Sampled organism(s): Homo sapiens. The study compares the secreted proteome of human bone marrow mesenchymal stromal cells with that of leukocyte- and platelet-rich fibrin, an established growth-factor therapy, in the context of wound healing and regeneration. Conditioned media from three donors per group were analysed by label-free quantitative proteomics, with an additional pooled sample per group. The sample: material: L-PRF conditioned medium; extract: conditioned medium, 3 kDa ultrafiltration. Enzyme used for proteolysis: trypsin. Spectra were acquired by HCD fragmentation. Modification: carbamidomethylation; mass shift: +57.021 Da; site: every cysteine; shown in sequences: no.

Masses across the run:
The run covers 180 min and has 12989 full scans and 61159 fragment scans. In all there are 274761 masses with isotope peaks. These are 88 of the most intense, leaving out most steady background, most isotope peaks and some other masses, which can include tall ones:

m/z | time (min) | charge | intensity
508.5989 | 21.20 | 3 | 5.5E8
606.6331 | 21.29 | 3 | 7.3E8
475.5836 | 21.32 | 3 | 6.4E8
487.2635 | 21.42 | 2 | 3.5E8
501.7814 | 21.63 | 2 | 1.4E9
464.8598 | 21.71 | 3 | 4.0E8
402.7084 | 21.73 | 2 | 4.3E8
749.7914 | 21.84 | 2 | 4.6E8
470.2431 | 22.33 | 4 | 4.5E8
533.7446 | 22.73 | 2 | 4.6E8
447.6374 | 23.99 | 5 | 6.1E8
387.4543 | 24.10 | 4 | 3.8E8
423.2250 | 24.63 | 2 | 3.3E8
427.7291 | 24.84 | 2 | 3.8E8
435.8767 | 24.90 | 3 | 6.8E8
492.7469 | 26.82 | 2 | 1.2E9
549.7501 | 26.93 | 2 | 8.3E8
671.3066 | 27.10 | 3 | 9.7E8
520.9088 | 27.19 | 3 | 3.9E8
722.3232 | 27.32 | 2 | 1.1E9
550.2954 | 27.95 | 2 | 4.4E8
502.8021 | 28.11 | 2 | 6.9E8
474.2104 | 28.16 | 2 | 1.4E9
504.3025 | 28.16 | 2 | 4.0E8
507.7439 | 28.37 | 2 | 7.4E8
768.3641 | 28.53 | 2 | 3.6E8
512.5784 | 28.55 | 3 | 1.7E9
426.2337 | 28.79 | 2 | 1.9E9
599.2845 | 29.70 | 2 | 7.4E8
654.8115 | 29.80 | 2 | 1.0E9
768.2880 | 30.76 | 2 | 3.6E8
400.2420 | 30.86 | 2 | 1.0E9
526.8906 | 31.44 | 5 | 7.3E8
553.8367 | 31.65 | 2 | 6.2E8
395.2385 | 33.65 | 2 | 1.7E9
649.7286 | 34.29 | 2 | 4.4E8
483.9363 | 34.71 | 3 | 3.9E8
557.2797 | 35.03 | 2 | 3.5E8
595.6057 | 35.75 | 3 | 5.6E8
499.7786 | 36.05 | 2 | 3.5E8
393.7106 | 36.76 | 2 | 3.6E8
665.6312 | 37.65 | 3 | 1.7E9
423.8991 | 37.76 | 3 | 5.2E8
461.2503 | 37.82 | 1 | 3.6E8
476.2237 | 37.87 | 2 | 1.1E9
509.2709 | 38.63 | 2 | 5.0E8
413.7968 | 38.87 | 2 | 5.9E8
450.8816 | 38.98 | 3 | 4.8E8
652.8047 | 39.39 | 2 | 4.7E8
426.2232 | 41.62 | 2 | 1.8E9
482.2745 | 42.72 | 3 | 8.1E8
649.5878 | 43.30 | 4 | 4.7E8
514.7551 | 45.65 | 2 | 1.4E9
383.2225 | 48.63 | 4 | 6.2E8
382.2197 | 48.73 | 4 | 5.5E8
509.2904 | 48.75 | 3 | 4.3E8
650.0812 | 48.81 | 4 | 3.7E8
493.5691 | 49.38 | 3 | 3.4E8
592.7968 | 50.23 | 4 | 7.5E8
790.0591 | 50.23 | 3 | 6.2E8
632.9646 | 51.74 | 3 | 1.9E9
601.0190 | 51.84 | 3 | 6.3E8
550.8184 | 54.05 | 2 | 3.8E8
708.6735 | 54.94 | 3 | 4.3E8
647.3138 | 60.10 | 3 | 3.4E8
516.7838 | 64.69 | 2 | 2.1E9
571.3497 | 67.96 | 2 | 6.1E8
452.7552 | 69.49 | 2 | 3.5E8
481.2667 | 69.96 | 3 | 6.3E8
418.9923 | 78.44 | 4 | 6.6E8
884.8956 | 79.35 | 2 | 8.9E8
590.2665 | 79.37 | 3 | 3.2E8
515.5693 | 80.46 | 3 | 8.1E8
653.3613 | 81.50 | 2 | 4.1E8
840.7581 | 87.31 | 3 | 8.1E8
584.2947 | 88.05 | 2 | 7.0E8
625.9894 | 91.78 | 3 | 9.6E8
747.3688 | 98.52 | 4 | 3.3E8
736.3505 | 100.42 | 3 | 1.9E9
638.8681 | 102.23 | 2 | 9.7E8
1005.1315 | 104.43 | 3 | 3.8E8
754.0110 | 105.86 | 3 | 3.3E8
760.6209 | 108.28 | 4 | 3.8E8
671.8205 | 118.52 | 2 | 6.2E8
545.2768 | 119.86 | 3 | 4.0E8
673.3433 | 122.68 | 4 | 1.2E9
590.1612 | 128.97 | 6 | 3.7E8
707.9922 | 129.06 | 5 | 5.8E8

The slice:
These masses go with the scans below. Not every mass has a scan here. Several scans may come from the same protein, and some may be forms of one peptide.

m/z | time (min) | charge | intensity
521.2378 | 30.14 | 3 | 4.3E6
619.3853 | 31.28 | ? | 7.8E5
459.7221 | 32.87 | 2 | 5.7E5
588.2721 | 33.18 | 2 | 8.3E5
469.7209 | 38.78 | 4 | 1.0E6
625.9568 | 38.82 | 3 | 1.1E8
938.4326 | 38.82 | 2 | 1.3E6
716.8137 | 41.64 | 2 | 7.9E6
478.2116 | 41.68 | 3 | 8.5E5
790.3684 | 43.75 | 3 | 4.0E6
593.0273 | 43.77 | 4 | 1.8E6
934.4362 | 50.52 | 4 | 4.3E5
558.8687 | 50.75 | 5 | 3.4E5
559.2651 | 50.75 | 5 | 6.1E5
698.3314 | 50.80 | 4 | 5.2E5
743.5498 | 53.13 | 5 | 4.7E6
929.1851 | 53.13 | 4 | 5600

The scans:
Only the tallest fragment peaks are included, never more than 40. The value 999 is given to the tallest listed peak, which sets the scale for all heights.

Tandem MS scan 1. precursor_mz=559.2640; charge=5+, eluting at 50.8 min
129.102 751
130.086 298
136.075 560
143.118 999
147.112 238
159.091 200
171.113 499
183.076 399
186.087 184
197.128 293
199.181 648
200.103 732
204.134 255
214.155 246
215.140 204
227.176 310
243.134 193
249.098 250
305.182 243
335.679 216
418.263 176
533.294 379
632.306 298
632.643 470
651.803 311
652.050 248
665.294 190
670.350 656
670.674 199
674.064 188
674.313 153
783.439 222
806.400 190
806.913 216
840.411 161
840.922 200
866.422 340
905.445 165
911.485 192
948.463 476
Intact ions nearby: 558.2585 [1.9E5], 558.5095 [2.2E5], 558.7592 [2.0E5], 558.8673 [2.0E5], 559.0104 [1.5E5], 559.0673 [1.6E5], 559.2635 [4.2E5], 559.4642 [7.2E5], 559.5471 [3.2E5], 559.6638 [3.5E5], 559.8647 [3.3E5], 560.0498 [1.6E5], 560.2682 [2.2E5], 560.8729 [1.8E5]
Marked peaks: {"y1": 147.112, "y2": 204.134, "y3": 305.182, "y4": 418.263, "y5": 533.294, "y6": 670.350, "y6^2+": 335.679, "y7": 783.439, "y8": 911.485, "y14^2+": 806.400, "b2": 171.113, "y1-H2O": 129.102, "y1-NH3": 130.086, "a2": 143.118}
ID: VAQLEAQCQEPCKDTVQIHDITGK with an aluminium ion in place of three protons (+23.958 Da); the site is not settled
Confidence: possible
Protein: Fibrinogen gamma chain (FGG, P02679), if the peptide is right

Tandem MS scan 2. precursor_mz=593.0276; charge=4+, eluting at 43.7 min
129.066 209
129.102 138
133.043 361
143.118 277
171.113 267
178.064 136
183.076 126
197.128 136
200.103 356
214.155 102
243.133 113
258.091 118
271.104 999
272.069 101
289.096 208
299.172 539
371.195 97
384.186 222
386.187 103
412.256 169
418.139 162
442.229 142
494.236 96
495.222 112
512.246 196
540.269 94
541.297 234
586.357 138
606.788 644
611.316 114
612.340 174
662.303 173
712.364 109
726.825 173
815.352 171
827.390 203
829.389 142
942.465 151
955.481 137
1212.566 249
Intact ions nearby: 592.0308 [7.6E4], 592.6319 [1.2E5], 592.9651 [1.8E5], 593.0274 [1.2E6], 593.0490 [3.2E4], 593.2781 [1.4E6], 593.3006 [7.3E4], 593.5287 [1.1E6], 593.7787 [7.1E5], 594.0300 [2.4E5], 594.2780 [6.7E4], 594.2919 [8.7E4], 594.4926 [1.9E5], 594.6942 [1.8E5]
Marked peaks: {"y2": 271.104, "y3": 384.186, "y4": 512.246, "y5": 611.316, "y6": 712.364, "y7": 827.390, "y8": 955.481, "y10": 1212.566, "y10^2+": 606.788, "y13^2+": 815.352, "b2": 171.113, "b3": 299.172, "b4": 412.256, "b5": 541.297, "b6": 612.340, "y4-H2O": 494.236, "y4-NH3": 495.222, "y11-H2O^2+": 662.303, "y12-NH3^2+": 726.825, "a2": 143.118, "int AQ": 200.103, "int LE": 243.133, "int PC": 258.091, "int QC": 289.096, "int QLE": 371.195, "int PCK": 386.187, "int CQE": 418.139, "int AQLE": 442.229, "imm C(cam)": 133.043}
ID: VAQLEAQCQEPCKDTVQIHD
Confidence: confident
Protein: Fibrinogen gamma chain (FGG, P02679)

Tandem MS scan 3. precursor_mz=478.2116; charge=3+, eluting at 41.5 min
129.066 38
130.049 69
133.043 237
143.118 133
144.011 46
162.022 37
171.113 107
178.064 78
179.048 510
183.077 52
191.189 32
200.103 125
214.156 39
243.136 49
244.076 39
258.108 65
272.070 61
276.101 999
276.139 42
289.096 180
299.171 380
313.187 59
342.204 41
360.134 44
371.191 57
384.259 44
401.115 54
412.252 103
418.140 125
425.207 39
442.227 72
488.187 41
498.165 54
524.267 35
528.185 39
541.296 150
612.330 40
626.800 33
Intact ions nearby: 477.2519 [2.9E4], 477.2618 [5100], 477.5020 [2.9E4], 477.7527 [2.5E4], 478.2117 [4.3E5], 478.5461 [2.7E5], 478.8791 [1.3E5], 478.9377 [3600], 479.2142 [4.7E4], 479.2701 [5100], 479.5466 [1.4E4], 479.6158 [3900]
Against scan 2, the neutral mass is about 936.47 Da lighter. Shared peaks include that scan's b2, b3, b4, b5 and b6. Shifted by that mass: that scan's y10 to 276.101 (y2 here).
Marked peaks: {"y1": 179.048, "y2": 276.101, "b2": 171.113, "b3": 299.171, "b4": 412.252, "b5": 541.296, "b6": 612.330, "b5-NH3": 524.267, "a2": 143.118, "a4": 384.259, "int AQ": 200.103, "int LE": 243.136, "int QE": 258.108, "int QC": 289.096, "int AQL": 313.187, "int AQC": 360.134, "int QLE": 371.191, "int CQE": 418.140, "int AQLE": 442.227, "imm C(cam)": 133.043}
ID: VAQLEAQCQEPC
Confidence: confident
Protein: Fibrinogen gamma chain (FGG, P02679)

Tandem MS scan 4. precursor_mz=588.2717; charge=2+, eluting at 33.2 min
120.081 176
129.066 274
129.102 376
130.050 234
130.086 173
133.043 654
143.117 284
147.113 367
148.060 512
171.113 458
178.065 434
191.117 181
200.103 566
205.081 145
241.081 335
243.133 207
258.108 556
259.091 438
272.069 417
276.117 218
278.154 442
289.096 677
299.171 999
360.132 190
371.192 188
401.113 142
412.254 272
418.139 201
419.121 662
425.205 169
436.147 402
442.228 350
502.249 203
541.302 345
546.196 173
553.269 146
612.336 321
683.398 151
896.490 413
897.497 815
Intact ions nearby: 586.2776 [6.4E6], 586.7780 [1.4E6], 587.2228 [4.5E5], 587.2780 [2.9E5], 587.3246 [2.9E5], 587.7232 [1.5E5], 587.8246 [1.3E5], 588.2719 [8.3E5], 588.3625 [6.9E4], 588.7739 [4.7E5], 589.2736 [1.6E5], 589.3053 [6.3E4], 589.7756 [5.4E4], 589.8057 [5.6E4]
Against scan 3, this peptide measures about 257.08 Da lighter. Recurring here: that scan's b2, b3, b4, b5 and b6.
Marked peaks: {"y1": 148.060, "y2": 276.117, "y3": 436.147, "b2": 171.113, "b3": 299.171, "b4": 412.254, "b5": 541.302, "b6": 612.336, "y1-H2O": 130.050, "y2-H2O": 258.108, "y2-NH3": 259.091, "y3-H2O": 418.139, "y3-NH3": 419.121, "y4-H2O": 546.196, "a2": 143.117, "int AQ": 200.103, "int LE": 243.133, "int QC": 289.096, "int AQC": 360.132, "int QLE": 371.192, "int AQLE": 442.228, "imm C(cam)": 133.043}
ID: VAQLEAQCQE
Confidence: confident
Protein: Fibrinogen gamma chain (FGG, P02679)

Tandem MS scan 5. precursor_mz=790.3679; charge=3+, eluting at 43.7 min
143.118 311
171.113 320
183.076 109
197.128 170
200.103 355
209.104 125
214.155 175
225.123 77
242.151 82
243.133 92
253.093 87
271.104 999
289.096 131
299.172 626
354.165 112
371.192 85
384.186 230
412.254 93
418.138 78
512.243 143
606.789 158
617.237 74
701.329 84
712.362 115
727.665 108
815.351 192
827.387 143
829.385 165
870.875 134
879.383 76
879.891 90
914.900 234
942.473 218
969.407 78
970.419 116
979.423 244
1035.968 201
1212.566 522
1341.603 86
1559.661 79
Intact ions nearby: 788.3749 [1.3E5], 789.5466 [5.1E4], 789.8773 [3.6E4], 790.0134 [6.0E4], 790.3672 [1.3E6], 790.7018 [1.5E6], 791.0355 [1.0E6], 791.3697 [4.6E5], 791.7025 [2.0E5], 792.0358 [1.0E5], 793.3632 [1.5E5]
Same neutral mass as scan 2, at another charge and at about the same time. Shared peaks include scan 2's y2, y3, y4, y6, y7, y10, y10^2+ and y13^2+.
Marked peaks: {"y2": 271.104, "y3": 384.186, "y4": 512.243, "y6": 712.362, "y7": 827.387, "y10": 1212.566, "y10^2+": 606.789, "y11": 1341.603, "y13^2+": 815.351, "y14^2+": 879.383, "y15^2+": 914.900, "y16^2+": 979.423, "y17^2+": 1035.968, "b2": 171.113, "b3": 299.172, "b4": 412.254, "b15^2+": 879.891, "y2-H2O": 253.093, "y16-H2O^2+": 970.419, "a2": 143.118, "int AQ": 200.103, "int QL-CO": 214.155, "int LE-H2O": 225.123, "int QL": 242.151, "int LE": 243.133, "int QC": 289.096, "int QLE": 371.192, "int CQE": 418.138, "int PCKDTV": 701.329}
ID: VAQLEAQCQEPCKDTVQIHD
Confidence: confident
Protein: Fibrinogen gamma chain (FGG, P02679)

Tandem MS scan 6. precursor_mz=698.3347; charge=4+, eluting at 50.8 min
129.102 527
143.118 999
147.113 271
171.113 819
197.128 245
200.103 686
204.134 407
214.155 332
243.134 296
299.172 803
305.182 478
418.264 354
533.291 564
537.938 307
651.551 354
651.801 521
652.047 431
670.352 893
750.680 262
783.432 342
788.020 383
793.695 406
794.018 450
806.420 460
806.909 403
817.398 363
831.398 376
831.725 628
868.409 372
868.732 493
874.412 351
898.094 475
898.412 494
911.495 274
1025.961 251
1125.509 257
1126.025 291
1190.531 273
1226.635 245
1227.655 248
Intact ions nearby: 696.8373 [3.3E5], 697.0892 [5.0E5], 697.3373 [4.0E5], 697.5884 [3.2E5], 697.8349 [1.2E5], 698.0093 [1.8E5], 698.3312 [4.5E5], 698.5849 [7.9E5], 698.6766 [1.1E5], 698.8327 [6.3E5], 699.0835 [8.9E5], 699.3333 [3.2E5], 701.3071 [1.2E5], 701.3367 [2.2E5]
Relative to scan 5, this peptide measures about 421.23 Da heavier. Shared peaks include scan 5's b2 and b3. Moved by the same mass, divided by the ion's charge: scan 5's y13^2+ to 1025.961 (y17^2+ here), y15^2+ to 1125.509 (y19^2+ here).
Marked peaks: {"y1": 147.113, "y2": 204.134, "y3": 305.182, "y4": 418.264, "y5": 533.291, "y6": 670.352, "y7": 783.432, "y8": 911.495, "y11": 1226.635, "y14^2+": 806.420, "y14^3+": 537.938, "y17^2+": 1025.961, "y19^2+": 1125.509, "y19^3+": 750.680, "y20^3+": 793.695, "y21^3+": 831.398, "b2": 171.113, "b3": 299.172, "y1-H2O": 129.102, "a2": 143.118, "int AQ": 200.103, "int LE": 243.134, "y21^3+ isotope": 831.725}
ID: VAQLEAQCQEPCKDTVQIHDITGK plus a sodium ion in place of a proton (+21.982 Da), site not determined
Confidence: probable
Protein: Fibrinogen gamma chain (FGG, P02679)

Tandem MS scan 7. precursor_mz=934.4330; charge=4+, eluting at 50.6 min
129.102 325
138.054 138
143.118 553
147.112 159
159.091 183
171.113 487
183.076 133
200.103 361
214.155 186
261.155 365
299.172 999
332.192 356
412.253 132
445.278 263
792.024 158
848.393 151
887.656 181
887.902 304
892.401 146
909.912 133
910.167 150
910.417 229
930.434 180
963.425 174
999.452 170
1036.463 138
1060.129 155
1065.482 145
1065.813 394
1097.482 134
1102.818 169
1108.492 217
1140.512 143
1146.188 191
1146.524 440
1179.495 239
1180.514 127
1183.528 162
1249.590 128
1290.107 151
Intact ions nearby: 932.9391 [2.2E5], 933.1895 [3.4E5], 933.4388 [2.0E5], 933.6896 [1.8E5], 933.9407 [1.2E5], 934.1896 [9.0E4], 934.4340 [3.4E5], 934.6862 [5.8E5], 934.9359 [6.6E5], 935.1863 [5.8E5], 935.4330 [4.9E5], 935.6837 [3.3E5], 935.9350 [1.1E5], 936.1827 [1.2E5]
Marked peaks: {"y1": 147.112, "y2": 261.155, "y3": 332.192, "y4": 445.278, "y7": 848.393, "y8": 963.425, "y11": 1249.590, "y27^3+": 1065.482, "y28^3+": 1108.492, "y29^3+": 1146.188, "b2": 171.113, "b3": 299.172, "b4": 412.253, "b10": 1179.495, "b28^3+": 1097.482, "y1-H2O": 129.102, "a2": 143.118, "int AQ": 200.103, "y27^3+ isotope": 1065.813, "y29^3+ isotope": 1146.524}
ID: VAQLEAQCQEPCKDTVQIHDITGKDCQDIANK plus a sodium ion in place of a proton (+21.982 Da), site not determined
Confidence: possible
Protein: Fibrinogen gamma chain (FGG, P02679), if the peptide is right

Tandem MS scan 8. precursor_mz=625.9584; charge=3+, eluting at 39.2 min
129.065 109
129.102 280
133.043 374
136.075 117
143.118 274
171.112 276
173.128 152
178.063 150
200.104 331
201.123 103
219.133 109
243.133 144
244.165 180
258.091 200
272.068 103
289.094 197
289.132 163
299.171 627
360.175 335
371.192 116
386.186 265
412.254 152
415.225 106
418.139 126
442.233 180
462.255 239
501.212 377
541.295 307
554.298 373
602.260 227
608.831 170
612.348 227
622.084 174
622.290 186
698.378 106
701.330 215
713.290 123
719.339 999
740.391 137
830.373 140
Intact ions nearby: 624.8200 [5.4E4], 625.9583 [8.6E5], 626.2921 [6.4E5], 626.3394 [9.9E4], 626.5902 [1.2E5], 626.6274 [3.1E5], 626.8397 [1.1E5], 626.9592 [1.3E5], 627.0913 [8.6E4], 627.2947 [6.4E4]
Compared with scan 3, the neutral mass is about 443.24 Da heavier. Recurring here: scan 3's b2, b3, b4 and b5. Moved by the same mass: scan 3's y1 to 622.290 (y5 here), y2 to 719.339 (y6 here).
Marked peaks: {"y2": 219.133, "y4": 462.255, "y5": 622.290, "y6": 719.339, "y6^2+": 360.175, "b2": 171.112, "b3": 299.171, "b4": 412.254, "b5": 541.295, "b7": 740.391, "y2-H2O": 201.123, "y6-H2O": 701.330, "y7-H2O": 830.373, "a2": 143.118, "int AQ": 200.104, "int LE": 243.133, "int PC": 258.091, "int QC": 289.094, "int CK": 289.132, "int QLE": 371.192, "int PCK": 386.186, "int CQE": 418.139, "int PCKD": 501.212, "int PCKDT": 602.260, "imm C(cam)": 133.043}
ID: VAQLEAQCQEPCKDTV
Confidence: confident
Protein: Fibrinogen gamma chain (FGG, P02679)

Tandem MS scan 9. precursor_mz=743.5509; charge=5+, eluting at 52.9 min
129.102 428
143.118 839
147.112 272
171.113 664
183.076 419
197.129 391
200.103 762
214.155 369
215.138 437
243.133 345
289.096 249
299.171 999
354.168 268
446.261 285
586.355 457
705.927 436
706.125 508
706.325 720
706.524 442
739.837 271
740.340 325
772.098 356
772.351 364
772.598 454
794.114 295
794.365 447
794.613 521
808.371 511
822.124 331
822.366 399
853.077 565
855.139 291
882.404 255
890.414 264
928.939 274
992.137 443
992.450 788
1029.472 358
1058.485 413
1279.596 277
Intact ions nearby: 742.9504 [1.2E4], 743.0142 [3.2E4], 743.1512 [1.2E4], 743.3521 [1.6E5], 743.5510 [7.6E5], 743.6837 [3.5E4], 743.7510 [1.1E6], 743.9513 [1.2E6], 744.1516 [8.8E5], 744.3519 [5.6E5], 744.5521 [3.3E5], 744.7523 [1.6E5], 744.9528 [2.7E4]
Relative to scan 6, the neutral mass is about 923.41 Da heavier. The peaks in common include that scan's b2, b3 and y1. Shifted by that mass, divided by the ion's charge: that scan's y19^3+ to 1058.485 (y27^3+ here).
Marked peaks: {"y1": 147.112, "y4": 446.261, "y13^2+": 739.837, "y14^2+": 808.371, "y16^2+": 928.939, "y22^3+": 853.077, "y27^3+": 1058.485, "b2": 171.113, "b3": 299.171, "y1-H2O": 129.102, "b8-H2O": 882.404, "a2": 143.118, "y13^2+ isotope": 740.340}
ID: VAQLEAQCQEPCKDTVQIHDITGKDCQDIAN(+0.98)K
Confidence: probable
Protein: Fibrinogen gamma chain (FGG, P02679)

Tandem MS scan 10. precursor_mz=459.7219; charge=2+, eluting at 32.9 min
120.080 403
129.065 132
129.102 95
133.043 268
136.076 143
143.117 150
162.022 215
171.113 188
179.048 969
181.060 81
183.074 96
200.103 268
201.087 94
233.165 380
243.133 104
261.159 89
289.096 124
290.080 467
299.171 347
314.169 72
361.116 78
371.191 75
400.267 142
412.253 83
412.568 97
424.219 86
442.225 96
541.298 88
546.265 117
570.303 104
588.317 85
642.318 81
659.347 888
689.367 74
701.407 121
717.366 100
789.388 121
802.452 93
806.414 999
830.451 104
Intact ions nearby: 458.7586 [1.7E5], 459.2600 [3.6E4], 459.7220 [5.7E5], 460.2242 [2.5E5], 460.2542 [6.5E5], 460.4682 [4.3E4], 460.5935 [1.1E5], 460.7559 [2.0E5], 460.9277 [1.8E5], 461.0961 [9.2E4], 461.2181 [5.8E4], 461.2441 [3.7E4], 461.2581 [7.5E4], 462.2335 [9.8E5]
Against scan 4, the neutral mass is about 257.10 Da lighter. Shared peaks include that scan's b2, b3, b4 and b5. Moved by the same mass: that scan's y3 to 179.048 (y1 here).
Marked peaks: {"y1": 179.048, "b2": 171.113, "b3": 299.171, "b4": 412.253, "b5": 541.298, "y2-H2O": 289.096, "y2-NH3": 290.080, "y3-NH3": 361.116, "a2": 143.117, "int LEA": 314.169, "int QLE": 371.191, "imm C(cam)": 133.043}
ID: VAQLEAQC
Confidence: confident
Protein: Fibrinogen gamma chain (FGG, P02679)

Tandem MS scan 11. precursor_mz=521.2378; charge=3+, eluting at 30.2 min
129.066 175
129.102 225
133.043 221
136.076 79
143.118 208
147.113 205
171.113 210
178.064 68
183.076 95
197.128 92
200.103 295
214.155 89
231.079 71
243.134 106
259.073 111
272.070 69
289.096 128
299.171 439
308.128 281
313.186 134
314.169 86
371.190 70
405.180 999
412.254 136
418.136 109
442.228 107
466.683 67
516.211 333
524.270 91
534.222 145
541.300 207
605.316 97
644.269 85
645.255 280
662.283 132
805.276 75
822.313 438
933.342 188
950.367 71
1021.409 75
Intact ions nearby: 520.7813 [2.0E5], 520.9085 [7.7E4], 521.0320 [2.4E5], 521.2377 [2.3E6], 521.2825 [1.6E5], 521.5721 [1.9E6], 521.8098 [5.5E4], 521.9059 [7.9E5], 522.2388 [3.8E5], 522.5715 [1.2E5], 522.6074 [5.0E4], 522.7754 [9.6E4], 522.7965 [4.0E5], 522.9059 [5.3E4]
Marked peaks: none
ID: not identified

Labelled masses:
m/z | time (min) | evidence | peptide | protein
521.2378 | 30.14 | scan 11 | unlabelled | -
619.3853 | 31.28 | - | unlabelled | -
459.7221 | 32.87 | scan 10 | VAQLEAQC | FGG
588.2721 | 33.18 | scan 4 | VAQLEAQCQE | FGG
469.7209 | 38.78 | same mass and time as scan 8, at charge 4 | VAQLEAQCQEPCKDTV | FGG
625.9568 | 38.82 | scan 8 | VAQLEAQCQEPCKDTV | FGG
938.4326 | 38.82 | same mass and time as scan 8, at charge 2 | VAQLEAQCQEPCKDTV | FGG
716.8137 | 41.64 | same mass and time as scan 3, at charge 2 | VAQLEAQCQEPC | FGG
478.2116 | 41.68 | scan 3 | VAQLEAQCQEPC | FGG
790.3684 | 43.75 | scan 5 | VAQLEAQCQEPCKDTVQIHD | FGG
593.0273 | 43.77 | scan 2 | VAQLEAQCQEPCKDTVQIHD | FGG
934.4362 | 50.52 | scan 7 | VAQLEAQCQEPCKDTVQIHDITGKDCQDIANK + a sodium ion in place of a proton (+21.982 Da) (site open) (only a guess) | FGG, if the peptide is right
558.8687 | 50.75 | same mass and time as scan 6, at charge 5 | VAQLEAQCQEPCKDTVQIHDITGK, carrying a sodium ion in place of a proton (+21.982 Da) at an undetermined site | FGG
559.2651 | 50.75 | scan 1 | VAQLEAQCQEPCKDTVQIHDITGK and an aluminium ion in place of three protons (+23.958 Da), position not fixed by the fragments (only a guess) | FGG, if the peptide is right
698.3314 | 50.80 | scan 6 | VAQLEAQCQEPCKDTVQIHDITGK + a sodium ion in place of a proton (+21.982 Da) (site open) | FGG
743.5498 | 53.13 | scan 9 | VAQLEAQCQEPCKDTVQIHDITGKDCQDIAN(+0.98)K | FGG
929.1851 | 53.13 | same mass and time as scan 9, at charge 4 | VAQLEAQCQEPCKDTVQIHDITGKDCQDIAN(+0.98)K | FGG

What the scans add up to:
- Scans 2, 3, 4, 5, 6, 8, 9 and 10: 7 peptides of Fibrinogen gamma chain (FGG, P02679). These scans cover residues 154-185 of its 453 residues. Scans 1 and 7 may belong here too.